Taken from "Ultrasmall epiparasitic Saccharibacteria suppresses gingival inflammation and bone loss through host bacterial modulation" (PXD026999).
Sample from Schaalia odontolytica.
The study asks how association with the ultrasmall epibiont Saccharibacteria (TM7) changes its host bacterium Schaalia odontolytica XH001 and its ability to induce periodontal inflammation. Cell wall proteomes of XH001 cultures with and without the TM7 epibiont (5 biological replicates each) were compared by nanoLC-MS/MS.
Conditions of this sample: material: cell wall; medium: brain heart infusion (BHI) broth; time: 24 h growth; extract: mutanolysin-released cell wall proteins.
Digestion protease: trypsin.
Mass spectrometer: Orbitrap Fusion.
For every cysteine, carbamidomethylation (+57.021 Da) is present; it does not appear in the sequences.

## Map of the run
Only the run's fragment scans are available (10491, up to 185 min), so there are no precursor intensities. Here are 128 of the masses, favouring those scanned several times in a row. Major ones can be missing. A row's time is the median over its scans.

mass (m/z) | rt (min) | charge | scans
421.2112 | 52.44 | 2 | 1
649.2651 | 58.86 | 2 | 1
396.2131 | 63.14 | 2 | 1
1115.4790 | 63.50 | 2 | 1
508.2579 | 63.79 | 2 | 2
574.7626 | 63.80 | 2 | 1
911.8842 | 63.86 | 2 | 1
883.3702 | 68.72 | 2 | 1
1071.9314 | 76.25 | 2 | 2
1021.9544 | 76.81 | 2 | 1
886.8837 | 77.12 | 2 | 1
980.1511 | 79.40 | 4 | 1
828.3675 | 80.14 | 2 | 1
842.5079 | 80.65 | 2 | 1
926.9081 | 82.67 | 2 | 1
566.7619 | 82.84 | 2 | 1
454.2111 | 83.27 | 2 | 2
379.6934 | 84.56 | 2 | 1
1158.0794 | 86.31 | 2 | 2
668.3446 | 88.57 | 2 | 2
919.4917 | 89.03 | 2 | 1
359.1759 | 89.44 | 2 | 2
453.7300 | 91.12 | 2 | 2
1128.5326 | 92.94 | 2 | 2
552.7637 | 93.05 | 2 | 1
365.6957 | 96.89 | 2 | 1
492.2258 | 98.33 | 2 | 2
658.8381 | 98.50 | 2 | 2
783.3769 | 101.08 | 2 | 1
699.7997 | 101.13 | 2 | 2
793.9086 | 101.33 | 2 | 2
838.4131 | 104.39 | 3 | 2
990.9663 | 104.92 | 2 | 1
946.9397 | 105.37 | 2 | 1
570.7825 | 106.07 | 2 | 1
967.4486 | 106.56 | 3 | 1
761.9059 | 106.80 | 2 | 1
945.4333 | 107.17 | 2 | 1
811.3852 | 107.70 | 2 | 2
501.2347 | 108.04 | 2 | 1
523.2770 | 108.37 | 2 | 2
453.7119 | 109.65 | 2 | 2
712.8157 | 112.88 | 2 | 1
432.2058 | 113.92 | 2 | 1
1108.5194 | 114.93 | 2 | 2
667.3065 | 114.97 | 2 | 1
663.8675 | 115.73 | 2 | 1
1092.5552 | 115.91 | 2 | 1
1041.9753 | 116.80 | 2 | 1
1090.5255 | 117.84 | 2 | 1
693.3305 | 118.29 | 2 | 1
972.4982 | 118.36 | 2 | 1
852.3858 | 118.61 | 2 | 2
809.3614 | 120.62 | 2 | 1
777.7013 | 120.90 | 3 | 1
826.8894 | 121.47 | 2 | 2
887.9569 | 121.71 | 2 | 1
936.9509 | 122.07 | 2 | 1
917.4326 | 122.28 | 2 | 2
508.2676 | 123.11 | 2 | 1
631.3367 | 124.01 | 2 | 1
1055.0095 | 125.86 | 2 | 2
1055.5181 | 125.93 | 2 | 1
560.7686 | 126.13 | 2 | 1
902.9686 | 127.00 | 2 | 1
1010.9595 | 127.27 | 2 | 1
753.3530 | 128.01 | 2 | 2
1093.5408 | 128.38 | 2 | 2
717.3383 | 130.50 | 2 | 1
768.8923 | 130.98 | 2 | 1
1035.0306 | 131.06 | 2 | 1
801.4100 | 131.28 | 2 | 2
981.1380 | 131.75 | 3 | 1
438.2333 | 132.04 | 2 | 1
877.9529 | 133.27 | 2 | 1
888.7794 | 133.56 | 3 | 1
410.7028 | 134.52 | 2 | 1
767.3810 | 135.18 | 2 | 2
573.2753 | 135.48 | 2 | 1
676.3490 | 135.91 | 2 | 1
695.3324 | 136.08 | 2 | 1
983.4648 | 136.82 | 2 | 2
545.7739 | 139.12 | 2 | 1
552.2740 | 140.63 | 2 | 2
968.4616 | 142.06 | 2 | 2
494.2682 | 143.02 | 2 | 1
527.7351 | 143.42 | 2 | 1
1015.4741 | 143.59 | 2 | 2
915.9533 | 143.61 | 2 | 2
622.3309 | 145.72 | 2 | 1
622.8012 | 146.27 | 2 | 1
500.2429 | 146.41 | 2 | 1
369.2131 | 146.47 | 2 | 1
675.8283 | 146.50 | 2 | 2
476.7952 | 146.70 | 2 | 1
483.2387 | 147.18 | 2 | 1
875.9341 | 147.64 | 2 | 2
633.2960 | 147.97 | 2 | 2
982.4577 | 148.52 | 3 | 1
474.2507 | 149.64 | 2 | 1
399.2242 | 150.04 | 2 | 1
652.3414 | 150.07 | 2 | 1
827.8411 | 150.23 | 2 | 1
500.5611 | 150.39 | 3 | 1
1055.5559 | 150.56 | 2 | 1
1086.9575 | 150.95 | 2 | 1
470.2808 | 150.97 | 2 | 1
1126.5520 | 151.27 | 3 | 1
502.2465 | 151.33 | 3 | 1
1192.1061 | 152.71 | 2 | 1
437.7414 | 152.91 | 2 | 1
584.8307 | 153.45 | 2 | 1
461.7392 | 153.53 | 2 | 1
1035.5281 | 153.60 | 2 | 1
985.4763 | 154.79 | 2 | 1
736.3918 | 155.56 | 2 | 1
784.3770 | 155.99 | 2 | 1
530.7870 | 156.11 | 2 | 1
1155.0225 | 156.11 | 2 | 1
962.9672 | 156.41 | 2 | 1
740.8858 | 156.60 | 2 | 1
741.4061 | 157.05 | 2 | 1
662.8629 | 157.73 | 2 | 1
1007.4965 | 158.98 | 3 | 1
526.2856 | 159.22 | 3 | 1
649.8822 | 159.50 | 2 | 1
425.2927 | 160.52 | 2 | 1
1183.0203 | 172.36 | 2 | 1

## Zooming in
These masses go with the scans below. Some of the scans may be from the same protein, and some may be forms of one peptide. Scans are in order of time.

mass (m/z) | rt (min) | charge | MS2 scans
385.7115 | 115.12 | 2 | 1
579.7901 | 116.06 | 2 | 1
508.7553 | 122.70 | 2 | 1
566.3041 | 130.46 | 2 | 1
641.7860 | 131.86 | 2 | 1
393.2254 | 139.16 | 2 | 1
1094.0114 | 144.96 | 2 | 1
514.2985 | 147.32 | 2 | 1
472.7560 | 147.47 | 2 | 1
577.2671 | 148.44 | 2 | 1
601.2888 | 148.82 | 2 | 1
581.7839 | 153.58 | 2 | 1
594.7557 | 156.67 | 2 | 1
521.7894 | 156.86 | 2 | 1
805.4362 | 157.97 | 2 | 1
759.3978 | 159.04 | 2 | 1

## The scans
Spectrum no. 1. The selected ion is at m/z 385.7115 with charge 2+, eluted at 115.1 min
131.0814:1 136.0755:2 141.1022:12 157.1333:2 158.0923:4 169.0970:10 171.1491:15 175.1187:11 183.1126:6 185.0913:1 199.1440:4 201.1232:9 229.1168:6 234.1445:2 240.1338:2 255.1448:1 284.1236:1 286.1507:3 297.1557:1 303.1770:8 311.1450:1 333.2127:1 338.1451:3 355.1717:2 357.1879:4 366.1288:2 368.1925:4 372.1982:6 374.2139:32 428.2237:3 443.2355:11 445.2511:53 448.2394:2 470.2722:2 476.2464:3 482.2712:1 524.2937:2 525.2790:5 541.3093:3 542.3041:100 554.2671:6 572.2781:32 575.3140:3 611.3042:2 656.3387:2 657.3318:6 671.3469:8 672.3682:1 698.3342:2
Identified fragments:
  175.1187 y1
  303.1770 y3
  374.2139 y4
  445.2511 y5
  542.3041 y6
  657.3318 y7
  229.1168 b2
  158.0923 y1-NH3
  286.1507 y3-NH3
  357.1879 y4-NH3
  428.2237 y5-NH3
  525.2790 y6-NH3
  201.1232 a2
  141.1022 internal-PA-CO
  169.0970 internal-PA
  240.1338 internal-PAA
  284.1236 internal-DPA
  297.1557 internal-PAAG
  368.1925 internal-PAAGA
Rank 1: LDPAAGAR (prob. 98%)
From: Phosphoribosylformylglycinamidine synthase subunit PurL (purL, A0A0V8RYE0)

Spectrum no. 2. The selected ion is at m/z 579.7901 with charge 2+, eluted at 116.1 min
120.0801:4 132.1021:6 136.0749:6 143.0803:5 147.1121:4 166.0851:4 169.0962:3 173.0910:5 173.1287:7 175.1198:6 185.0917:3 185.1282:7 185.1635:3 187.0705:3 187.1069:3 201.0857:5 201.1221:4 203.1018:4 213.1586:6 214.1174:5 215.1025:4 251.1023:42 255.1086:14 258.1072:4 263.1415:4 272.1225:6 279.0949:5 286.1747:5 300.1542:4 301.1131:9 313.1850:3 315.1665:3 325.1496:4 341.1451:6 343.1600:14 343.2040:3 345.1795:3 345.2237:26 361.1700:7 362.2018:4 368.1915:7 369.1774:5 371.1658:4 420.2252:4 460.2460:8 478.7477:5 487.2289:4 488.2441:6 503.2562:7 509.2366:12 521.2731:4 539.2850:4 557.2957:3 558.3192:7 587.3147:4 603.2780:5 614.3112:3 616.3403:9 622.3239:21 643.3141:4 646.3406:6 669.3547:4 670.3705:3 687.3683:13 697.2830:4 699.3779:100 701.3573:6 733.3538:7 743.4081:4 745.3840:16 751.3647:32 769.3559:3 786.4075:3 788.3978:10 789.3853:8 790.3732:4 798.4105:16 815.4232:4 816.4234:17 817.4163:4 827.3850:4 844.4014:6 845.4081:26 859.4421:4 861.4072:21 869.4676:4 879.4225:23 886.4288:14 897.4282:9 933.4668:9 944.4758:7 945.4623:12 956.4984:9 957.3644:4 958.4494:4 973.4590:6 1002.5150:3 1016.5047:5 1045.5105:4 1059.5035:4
Identified fragments:
  175.1198 y1
  345.2237 y3
  460.2460 y4
  616.3403 y6
  745.3840 y7
  816.4234 y8
  945.4623 y9
  1016.5047 y10
  143.0803 b2
  214.1174 b3
  343.1600 b4
  798.4105 y8-H2O
  325.1496 b4-H2O
  315.1665 a4
Rank 1: AAAEAEGVDAVR (prob. 99%)
From: Phosphoribosylformylglycinamidine synthase subunit PurL (purL, A0A0V8RYE0)

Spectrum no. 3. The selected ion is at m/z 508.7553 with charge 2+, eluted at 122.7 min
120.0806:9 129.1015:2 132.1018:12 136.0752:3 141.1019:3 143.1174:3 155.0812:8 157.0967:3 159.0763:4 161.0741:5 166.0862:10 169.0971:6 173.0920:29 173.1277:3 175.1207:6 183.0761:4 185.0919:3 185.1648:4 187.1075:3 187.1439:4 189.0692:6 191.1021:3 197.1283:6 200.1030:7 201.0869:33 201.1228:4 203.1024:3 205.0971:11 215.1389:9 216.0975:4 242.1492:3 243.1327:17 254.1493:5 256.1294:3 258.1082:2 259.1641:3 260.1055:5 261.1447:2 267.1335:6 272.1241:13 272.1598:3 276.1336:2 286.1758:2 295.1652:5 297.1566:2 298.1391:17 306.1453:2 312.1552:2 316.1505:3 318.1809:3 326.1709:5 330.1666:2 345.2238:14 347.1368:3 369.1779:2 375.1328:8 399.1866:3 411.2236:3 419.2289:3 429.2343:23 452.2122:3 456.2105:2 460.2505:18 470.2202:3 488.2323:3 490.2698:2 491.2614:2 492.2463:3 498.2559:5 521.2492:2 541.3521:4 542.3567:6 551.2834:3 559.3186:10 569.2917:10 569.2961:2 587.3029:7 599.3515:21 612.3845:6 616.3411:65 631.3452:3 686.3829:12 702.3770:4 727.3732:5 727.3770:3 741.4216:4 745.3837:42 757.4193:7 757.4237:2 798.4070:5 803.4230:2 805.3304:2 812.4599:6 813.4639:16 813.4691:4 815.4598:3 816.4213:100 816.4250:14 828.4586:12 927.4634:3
Compared with scan 2, this peptide measures about 142.07 Da lighter. Shared peaks include that scan's y1, y3, y4, y6, y7 and y8. Moved by the same mass: that scan's b4 to 201.0869 (b2 here).
Identified fragments:
  175.1207 y1
  345.2238 y3
  460.2505 y4
  559.3186 y5
  616.3411 y6
  745.3837 y7
  816.4213 y8
  201.0869 b2
  272.1241 b3
  727.3732 y7-H2O
  798.4070 y8-H2O
  183.0761 b2-H2O
  173.0920 a2
  129.1015 internal-GV-CO
  157.0967 internal-GV
  258.1082 internal-AEG
Rank 1: AEAEGVDAVR (prob. 99%)
From: Phosphoribosylformylglycinamidine synthase subunit PurL (purL, A0A0V8RYE0)

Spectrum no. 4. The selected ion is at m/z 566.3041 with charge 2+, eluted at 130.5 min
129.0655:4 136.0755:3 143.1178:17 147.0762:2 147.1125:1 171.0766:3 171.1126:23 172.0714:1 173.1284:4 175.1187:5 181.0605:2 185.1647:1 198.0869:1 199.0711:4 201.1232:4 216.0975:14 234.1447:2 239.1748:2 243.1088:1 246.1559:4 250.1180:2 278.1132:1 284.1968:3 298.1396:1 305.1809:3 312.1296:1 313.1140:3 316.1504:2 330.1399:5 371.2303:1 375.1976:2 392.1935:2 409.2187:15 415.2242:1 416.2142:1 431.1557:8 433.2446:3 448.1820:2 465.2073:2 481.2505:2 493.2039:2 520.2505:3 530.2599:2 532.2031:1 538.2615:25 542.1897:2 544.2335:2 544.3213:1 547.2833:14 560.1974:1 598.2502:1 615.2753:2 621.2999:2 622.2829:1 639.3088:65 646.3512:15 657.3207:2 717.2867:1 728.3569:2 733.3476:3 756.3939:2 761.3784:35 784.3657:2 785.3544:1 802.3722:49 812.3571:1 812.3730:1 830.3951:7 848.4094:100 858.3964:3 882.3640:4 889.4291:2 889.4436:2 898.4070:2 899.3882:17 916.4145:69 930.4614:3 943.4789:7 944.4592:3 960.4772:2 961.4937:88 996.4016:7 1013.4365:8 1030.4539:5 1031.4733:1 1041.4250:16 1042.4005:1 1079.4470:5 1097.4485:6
Identified fragments:
  147.1125 y1
  234.1447 y2
  305.1809 y3
  433.2446 y4
  547.2833 y5
  646.3512 y6
  761.3784 y7
  848.4094 y8
  961.4937 y9
  481.2505 y9^2
  171.1126 b2
  284.1968 b3
  371.2303 b4
  416.2142 y4-NH3
  530.2599 y5-NH3
  830.3951 y8-H2O
  943.4789 y9-H2O
  944.4592 y9-NH3
  143.1178 a2
  173.1284 internal-LS-CO
  201.1232 internal-LS
  243.1088 internal-NQ
  298.1396 internal-LSD-H2O
  316.1504 internal-LSD
Rank 1: AVLSDVNQASK (prob. 99%)
From: Phosphoribosylformylglycinamidine synthase subunit PurL (purL, A0A0V8RYE0)

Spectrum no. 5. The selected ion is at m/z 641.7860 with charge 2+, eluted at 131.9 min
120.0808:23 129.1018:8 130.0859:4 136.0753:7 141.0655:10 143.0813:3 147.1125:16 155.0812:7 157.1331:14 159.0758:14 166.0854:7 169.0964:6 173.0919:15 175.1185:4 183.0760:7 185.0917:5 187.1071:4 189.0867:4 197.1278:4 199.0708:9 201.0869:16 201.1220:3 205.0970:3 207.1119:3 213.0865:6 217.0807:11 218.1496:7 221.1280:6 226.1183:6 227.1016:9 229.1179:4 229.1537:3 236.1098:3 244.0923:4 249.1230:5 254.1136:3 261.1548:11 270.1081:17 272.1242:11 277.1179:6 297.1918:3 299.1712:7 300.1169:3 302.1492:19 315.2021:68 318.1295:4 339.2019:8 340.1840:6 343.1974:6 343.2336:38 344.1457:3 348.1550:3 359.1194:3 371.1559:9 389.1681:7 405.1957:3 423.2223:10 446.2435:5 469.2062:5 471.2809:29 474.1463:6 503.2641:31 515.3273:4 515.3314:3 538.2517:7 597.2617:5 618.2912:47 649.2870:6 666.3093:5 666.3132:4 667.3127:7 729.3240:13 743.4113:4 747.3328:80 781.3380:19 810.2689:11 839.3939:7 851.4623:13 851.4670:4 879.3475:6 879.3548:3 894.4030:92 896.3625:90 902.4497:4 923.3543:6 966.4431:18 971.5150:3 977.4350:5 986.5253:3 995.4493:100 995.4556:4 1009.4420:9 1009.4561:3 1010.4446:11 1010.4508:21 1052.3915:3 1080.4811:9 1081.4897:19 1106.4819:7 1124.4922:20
Identified fragments:
  147.1125 y1
  218.1496 y2
  315.2021 y3
  446.2435 y4
  503.2641 y5
  618.2912 y6
  747.3328 y7
  894.4030 y8
  995.4493 y9
  1124.4922 y10
  159.0758 b2
  389.1681 b4
  129.1018 y1-H2O
  130.0859 y1-NH3
  201.1220 y2-NH3
  297.1918 y3-H2O
  729.3240 y7-H2O
  977.4350 y9-H2O
  1106.4819 y10-H2O
  597.2617 y11-H2O^2
  141.0655 b2-H2O
  270.1081 b3-H2O
  371.1559 b4-H2O
  169.0964 internal-PA
  189.0867 internal-SE-CO
  199.0708 internal-SE-H2O
  217.0807 internal-SE
  221.1280 internal-TF-CO
  249.1230 internal-TF
  277.1179 internal-FE
  300.1169 internal-SET-H2O
  318.1295 internal-SET
  120.0808 F immonium
Rank 1: ASETFEDGMPAK (prob. 99%)
From: Phosphoribosylformylglycinamidine synthase subunit PurL (purL, A0A0V8RYE0)

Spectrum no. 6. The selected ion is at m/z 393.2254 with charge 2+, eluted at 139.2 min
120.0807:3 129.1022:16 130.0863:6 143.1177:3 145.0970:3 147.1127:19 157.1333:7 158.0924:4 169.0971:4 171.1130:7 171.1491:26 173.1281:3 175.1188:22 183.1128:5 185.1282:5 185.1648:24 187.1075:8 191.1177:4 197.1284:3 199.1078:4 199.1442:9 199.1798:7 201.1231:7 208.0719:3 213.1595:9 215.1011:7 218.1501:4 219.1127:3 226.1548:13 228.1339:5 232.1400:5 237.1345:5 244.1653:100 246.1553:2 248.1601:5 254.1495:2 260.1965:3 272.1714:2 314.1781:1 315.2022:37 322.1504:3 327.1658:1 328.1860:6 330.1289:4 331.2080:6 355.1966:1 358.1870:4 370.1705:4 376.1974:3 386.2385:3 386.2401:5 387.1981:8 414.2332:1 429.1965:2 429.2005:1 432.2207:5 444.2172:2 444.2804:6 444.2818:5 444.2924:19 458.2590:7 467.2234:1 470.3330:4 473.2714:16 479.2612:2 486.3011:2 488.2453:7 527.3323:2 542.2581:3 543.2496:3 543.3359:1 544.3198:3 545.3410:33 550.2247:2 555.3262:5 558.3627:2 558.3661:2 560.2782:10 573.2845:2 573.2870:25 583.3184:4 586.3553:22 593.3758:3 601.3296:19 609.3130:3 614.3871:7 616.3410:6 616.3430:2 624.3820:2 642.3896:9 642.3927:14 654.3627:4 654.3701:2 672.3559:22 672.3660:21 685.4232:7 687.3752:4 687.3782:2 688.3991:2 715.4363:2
Identified fragments:
  147.1127 y1
  244.1653 y2
  458.2590 y4
  573.2870 y5
  672.3559 y6
  213.1595 b2
  328.1860 b3
  129.1022 y1-H2O
  130.0863 y1-NH3
  226.1548 y2-H2O
  185.1648 a2
  330.1289 internal-DVD
  429.1965 internal-VDVD
Rank 1: IVDVDPK (prob. 95%)
From: Phosphoribosylformylglycinamidine synthase subunit PurL (purL, A0A0V8RYE0)

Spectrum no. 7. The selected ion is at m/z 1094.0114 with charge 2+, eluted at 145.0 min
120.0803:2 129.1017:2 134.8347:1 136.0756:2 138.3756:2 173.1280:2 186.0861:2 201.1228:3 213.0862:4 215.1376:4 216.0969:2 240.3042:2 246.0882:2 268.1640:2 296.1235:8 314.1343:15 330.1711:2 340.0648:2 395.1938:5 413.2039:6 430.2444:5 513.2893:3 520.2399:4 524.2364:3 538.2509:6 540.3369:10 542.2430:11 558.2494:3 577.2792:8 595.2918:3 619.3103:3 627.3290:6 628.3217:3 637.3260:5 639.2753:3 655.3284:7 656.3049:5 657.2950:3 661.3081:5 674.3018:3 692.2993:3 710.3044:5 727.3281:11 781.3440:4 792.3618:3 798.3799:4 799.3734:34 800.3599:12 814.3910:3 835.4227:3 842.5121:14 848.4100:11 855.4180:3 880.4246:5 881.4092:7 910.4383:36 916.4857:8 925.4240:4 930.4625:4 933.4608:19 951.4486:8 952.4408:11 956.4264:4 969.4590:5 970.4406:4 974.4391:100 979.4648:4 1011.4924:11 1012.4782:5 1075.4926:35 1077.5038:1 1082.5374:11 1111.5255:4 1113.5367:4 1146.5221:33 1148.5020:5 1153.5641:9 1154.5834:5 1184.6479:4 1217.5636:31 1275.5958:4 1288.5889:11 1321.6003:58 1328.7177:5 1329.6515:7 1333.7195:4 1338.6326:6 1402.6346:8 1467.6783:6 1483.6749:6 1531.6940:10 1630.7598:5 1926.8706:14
Identified fragments:
  430.2444 y3
  577.2792 y4
  692.2993 y5
  974.4391 y8
  1075.4926 y9
  1146.5221 y10
  1217.5636 y11
  1288.5889 y12
  1402.6346 y13
  1531.6940 y14
  1630.7598 y15
  655.3284 b6
  969.4590 b9
  1111.5255 b11
  129.1017 y1-H2O
  674.3018 y5-H2O
  910.4383 y8-CH4SO
  956.4264 y8-H2O
  1011.4924 y9-CH4SO
  1153.5641 y11-CH4SO
  1467.6783 y14-CH4SO
  1926.8706 y18-NH3
  538.2509 b5-H2O
  637.3260 b6-H2O
  951.4486 b9-H2O
  952.4408 b9-NH3
  215.1376 a2
  173.1280 internal-TV-CO
  186.0861 internal-NA
  201.1228 internal-TV
  213.0862 internal-PD
  296.1235 internal-PDT-H2O
  314.1343 internal-PDT
  413.2039 internal-PDTV
  542.2430 internal-PDTVE
Rank 1: ELPDTVENAAATPGQDM(+15.99)PWK isolated at M+1 (prob. 99%)
From: Phosphoribosylformylglycinamidine synthase subunit PurL (purL, A0A0V8RYE0)

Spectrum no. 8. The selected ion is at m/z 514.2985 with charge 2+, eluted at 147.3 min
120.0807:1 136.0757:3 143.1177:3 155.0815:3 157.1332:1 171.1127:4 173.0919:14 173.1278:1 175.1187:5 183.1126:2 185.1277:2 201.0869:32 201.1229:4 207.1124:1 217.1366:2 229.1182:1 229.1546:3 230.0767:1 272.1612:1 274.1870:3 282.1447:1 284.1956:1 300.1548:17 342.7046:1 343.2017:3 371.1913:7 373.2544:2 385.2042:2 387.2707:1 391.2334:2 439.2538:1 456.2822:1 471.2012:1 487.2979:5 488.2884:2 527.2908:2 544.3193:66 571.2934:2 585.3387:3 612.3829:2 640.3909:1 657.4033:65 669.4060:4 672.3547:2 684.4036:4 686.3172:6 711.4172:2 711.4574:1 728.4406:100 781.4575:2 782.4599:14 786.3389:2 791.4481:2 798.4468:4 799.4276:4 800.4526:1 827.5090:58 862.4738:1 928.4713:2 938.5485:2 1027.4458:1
Identified fragments:
  175.1187 y1
  274.1870 y2
  373.2544 y3
  487.2979 y4
  544.3193 y5
  657.4033 y6
  728.4406 y7
  827.5090 y8
  201.0869 b2
  300.1548 b3
  371.1913 b4
  527.2908 y5-NH3
  711.4172 y7-NH3
  938.5485 y9-H2O
  282.1447 b3-H2O
  173.0919 a2
  272.1612 a3
  143.1177 internal-VA-CO
  157.1332 internal-AL-CO
  171.1127 internal-VA
  185.1277 internal-AL
  201.1229 internal-EV-CO
  229.1182 internal-EV
  284.1956 internal-VAL
Rank 1: AEVALGNVVR (prob. 99%)
From: Phosphoribosylformylglycinamidine synthase subunit PurL (purL, A0A0V8RYE0)

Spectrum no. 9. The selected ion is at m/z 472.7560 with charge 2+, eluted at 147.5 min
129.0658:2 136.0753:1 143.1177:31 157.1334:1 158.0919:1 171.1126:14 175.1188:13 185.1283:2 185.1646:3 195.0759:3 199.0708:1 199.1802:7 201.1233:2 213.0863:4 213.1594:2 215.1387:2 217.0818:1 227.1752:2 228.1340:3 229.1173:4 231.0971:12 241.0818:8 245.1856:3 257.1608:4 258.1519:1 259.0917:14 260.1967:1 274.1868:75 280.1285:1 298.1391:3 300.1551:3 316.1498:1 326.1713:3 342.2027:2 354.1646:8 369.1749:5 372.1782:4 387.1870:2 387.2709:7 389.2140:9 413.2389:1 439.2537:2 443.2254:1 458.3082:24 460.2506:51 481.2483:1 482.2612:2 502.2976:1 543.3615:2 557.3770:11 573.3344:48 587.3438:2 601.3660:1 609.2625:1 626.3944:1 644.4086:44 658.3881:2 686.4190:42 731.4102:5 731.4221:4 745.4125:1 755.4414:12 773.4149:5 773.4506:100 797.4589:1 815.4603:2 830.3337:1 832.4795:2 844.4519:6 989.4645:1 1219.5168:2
Identified fragments:
  175.1188 y1
  274.1868 y2
  389.2140 y3
  460.2506 y4
  573.3344 y5
  686.4190 y6
  815.4603 y7
  259.0917 b2
  372.1782 b3
  158.0919 y1-NH3
  257.1608 y2-NH3
  443.2254 y4-NH3
  241.0818 b2-H2O
  354.1646 b3-H2O
  231.0971 a2
  157.1334 internal-IA-CO
  185.1283 internal-IA
  199.1802 internal-LI-CO
  227.1752 internal-LI
  300.1551 internal-IAD
  413.2389 internal-LIAD
Rank 1: EELIADVR (prob. 99%)
From: Phosphoribosylformylglycinamidine synthase subunit PurL (purL, A0A0V8RYE0)

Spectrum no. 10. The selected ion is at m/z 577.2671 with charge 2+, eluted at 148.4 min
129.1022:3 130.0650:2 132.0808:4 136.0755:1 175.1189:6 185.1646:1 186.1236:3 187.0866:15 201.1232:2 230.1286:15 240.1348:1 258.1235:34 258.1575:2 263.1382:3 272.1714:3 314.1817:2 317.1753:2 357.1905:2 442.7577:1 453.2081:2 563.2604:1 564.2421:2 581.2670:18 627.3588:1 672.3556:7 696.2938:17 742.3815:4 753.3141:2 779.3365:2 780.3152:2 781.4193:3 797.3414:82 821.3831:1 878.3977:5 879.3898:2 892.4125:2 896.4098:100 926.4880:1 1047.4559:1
Identified fragments:
  175.1189 y1
  453.2081 y3
  581.2670 y4
  696.2938 y5
  797.3414 y6
  896.4098 y7
  258.1235 b2
  357.1905 b3
  563.2604 y4-H2O
  564.2421 y4-NH3
  779.3365 y6-H2O
  780.3152 y6-NH3
  878.3977 y7-H2O
  879.3898 y7-NH3
  230.1286 a2
  201.1232 internal-VT
  136.0755 Y immonium
Rank 1: AWVTDQYDR (prob. 99%)
From: Phosphoribosylformylglycinamidine synthase subunit PurL (purL, A0A0V8RYE0)

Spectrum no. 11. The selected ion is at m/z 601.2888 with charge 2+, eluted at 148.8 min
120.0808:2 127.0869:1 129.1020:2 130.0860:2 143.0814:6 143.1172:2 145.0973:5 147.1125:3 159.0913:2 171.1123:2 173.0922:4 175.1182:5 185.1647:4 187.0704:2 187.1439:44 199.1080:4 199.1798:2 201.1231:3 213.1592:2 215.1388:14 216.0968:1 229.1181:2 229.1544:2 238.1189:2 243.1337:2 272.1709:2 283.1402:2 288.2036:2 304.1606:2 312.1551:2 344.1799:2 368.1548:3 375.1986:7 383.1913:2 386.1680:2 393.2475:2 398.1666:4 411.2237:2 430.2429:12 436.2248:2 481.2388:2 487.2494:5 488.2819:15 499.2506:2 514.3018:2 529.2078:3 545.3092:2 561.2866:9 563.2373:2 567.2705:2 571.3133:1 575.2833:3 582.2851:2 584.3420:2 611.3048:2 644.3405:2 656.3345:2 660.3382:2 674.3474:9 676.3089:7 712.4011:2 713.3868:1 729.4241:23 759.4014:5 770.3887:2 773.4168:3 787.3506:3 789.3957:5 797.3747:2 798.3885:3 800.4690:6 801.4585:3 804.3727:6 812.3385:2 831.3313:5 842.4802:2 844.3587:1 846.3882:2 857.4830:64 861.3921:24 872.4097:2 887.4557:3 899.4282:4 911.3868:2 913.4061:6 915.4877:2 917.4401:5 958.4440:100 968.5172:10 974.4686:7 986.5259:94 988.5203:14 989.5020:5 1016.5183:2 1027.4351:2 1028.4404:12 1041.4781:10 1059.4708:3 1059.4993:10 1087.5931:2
Identified fragments:
  147.1125 y1
  430.2429 y3
  561.2866 y4
  676.3089 y5
  804.3727 y6
  861.3921 y7
  958.4440 y8
  1059.4993 y9
  143.0814 b2
  129.1020 y1-H2O
  130.0860 y1-NH3
  787.3506 y6-NH3
  844.3587 y7-NH3
  1041.4781 y9-H2O
  283.1402 internal-PGQ
  398.1666 internal-PGQD
  529.2078 internal-PGQDM
  159.0913 W immonium
Rank 1: AATPGQDMPWK (prob. 99%)
From: Phosphoribosylformylglycinamidine synthase subunit PurL (purL, A0A0V8RYE0)

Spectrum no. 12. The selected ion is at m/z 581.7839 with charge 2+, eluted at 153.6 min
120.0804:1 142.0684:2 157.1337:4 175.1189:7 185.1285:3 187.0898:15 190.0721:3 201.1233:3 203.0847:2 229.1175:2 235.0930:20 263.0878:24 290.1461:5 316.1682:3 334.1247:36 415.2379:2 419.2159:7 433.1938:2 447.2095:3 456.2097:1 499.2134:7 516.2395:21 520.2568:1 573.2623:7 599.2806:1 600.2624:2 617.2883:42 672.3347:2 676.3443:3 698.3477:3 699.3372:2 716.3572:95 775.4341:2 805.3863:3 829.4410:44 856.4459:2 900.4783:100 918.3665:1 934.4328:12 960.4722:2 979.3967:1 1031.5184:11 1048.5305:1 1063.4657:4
Identified fragments:
  175.1189 y1
  290.1461 y2
  516.2395 y4
  617.2883 y5
  716.3572 y6
  829.4410 y7
  900.4783 y8
  1031.5184 y9
  263.0878 b2
  334.1247 b3
  447.2095 b4
  499.2134 y4-NH3
  599.2806 y5-H2O
  600.2624 y5-NH3
  698.3477 y6-H2O
  699.3372 y6-NH3
  235.0930 a2
  419.2159 a4
  157.1337 internal-AI-CO
  185.1285 internal-AI
  201.1233 internal-VT
  203.0847 internal-MA
  316.1682 internal-MAI
  415.2379 internal-MAIV
Rank 1: MMAIVTPEDR (prob. 99%)
From: Phosphoribosylformylglycinamidine synthase subunit PurL (purL, A0A0V8RYE0)

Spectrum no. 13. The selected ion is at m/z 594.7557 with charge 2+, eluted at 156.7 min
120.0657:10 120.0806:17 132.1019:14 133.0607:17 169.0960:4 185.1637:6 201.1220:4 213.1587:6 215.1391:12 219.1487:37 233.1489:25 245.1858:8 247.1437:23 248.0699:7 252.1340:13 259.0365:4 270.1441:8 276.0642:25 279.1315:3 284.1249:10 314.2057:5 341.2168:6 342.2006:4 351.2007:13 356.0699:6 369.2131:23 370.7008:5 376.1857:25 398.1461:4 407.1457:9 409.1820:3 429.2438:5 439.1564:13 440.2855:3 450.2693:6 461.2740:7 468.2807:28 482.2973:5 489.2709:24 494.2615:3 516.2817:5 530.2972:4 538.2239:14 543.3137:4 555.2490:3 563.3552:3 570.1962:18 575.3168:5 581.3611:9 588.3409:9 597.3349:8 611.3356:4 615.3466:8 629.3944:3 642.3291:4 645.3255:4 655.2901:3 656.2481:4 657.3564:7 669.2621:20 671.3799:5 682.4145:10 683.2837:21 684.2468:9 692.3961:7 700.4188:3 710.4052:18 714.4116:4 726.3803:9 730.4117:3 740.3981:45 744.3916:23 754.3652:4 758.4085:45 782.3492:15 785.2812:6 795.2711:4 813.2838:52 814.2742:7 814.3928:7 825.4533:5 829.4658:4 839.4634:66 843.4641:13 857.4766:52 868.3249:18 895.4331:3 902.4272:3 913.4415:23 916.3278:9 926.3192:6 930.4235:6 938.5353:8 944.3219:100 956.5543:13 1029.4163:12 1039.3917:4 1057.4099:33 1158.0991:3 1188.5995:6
Identified fragments:
  132.1019 y1
  245.1858 y2
  642.3291 y5
  913.4415 y8
  276.0642 b2
  684.2468 b6
  813.2838 b7
  407.1457 b7^2
  944.3219 b8
  1057.4099 b9
  895.4331 y8-H2O
  795.2711 b7-H2O
  926.3192 b8-H2O
  1039.3917 b9-H2O
  248.0699 a2
  656.2481 a6
  916.3278 a8
  1029.4163 a9
  409.1820 internal-VGDH
  439.1564 internal-GDHE
Rank 1: DCVGDHEMLL (prob. 99%)
From: Phosphoribosylformylglycinamidine synthase subunit PurL (purL, A0A0V8RYE0)

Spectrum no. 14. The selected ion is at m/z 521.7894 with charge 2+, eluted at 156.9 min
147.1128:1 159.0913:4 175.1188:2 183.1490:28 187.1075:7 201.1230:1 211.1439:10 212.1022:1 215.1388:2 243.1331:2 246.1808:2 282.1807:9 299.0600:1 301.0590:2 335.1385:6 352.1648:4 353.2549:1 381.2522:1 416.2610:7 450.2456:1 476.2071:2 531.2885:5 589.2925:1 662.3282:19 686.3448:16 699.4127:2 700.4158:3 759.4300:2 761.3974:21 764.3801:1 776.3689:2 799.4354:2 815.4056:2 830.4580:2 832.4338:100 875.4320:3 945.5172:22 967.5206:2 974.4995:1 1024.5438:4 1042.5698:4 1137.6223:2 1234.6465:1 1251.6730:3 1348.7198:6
Identified fragments:
  175.1188 y1
  416.2610 y3
  531.2885 y4
  662.3282 y5
  761.3974 y6
  832.4338 y7
  945.5172 y8
  211.1439 b2
  282.1807 b3
  381.2522 b4
  815.4056 y7-NH3
  183.1490 a2
  353.2549 a4
  1042.5698 parent
Rank 1: PIAVMDQLR (prob. 99%)
From: Phosphoribosylformylglycinamidine synthase subunit PurL (purL, A0A0V8RYE0)

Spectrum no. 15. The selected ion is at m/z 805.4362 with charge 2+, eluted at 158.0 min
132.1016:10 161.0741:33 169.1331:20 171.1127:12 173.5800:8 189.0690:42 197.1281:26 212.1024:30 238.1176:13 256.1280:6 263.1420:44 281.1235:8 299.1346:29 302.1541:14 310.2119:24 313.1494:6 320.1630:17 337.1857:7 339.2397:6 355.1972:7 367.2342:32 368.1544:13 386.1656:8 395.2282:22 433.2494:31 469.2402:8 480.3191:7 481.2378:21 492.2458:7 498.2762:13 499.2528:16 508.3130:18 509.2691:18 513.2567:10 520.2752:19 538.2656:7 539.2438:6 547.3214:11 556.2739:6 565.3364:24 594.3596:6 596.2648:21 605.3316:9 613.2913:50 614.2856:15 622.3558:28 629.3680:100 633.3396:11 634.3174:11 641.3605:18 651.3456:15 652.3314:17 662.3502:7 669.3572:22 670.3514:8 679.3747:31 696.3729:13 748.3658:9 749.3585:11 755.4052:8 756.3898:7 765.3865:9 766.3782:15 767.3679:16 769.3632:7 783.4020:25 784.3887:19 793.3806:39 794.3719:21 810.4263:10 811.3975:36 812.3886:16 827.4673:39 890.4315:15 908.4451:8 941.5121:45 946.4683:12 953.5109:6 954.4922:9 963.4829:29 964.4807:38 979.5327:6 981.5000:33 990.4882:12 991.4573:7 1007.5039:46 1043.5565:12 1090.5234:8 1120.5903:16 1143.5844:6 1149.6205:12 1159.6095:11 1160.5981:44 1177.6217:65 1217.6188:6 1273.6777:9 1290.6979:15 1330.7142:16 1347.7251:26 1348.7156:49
Identified fragments:
  132.1016 y1
  263.1420 y2
  320.1630 y3
  433.2494 y4
  629.3680 y6
  827.4673 y8
  941.5121 y9
  171.1127 b2
  469.2402 b5
  556.2739 b6
  669.3572 b7
  783.4020 b8
  981.5000 b10
  1177.6217 b12
  1290.6979 b13
  1347.7251 b14
  302.1541 y3-H2O
  538.2656 b6-H2O
  539.2438 b6-NH3
  651.3456 b7-H2O
  652.3314 b7-NH3
  765.3865 b8-H2O
  766.3782 b8-NH3
  963.4829 b10-H2O
  964.4807 b10-NH3
  1159.6095 b12-H2O
  1160.5981 b12-NH3
  1273.6777 b13-NH3
  641.3605 a7
  755.4052 a8
  953.5109 a10
  1149.6205 a12
  281.1235 internal-PNS-H2O
  299.1346 internal-PNS
  310.2119 internal-PVI
  313.1494 internal-NPT
  367.2342 internal-PVIG
  386.1656 internal-PNSS
  395.2282 internal-PTPV
  498.2762 internal-PVIGM
  499.2528 internal-PNSSI
  508.3130 internal-PTPVI
  565.3364 internal-PTPVIG
  613.2913 internal-PNSSIN
Rank 1: GLPNSSINPTPVIGML (prob. 95%)
From: Phosphoribosylformylglycinamidine synthase subunit PurL (purL, A0A0V8RYE0)

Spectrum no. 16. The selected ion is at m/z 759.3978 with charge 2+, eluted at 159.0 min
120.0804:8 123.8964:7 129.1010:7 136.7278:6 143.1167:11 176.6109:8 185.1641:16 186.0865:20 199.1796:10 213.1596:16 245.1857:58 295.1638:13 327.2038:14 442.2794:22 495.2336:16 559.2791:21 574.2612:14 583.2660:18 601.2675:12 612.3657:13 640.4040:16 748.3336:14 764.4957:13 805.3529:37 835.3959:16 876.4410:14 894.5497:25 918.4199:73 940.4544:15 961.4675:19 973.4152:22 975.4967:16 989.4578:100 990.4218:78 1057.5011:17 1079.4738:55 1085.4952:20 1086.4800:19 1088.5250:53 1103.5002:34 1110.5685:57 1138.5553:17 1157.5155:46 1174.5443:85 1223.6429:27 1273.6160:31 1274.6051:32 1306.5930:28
Identified fragments:
  245.1857 y2
  186.0865 b2
  574.2612 b6
  990.4218 b10
  1103.5002 b11
  1174.5443 b12
  1273.6160 b13
  1085.4952 b11-H2O
  1086.4800 b11-NH3
  1157.5155 b12-NH3
  120.0804 F immonium
Rank 1: ANPSGFTEEGLAVIL (prob. 85%)
From: Phosphoribosylformylglycinamidine synthase subunit PurL (purL, A0A0V8RYE0)

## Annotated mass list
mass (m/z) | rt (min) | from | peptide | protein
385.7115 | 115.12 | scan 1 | LDPAAGAR | purL
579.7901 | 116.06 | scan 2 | AAAEAEGVDAVR | purL
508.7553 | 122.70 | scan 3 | AEAEGVDAVR | purL
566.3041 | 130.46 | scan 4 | AVLSDVNQASK | purL
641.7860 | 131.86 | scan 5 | ASETFEDGMPAK | purL
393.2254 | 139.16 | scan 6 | IVDVDPK | purL
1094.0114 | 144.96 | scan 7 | ELPDTVENAAATPGQDM(+15.99)PWK isolated at M+1 | purL
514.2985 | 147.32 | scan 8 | AEVALGNVVR | purL
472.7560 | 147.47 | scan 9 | EELIADVR | purL
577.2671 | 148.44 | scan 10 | AWVTDQYDR | purL
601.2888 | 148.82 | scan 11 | AATPGQDMPWK | purL
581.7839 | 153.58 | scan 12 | MMAIVTPEDR | purL
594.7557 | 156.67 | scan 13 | DCVGDHEMLL | purL
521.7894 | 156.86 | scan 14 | PIAVMDQLR | purL
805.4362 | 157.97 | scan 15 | GLPNSSINPTPVIGML | purL
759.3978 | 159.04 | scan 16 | ANPSGFTEEGLAVIL | purL

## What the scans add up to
- Scans 1, 2, 3, 4, 5, 6, 7, 8, 9, 10, 11, 12, 13, 14, 15 and 16: 16 peptides of Phosphoribosylformylglycinamidine synthase subunit PurL (purL, A0A0V8RYE0). These scans cover residues 8-27, 144-152, 244-255, 337-346, 381-387, 424-451, 491-498, 570-585, 594-608, 640-649, 700-709 and 730-741 of its 785 residues.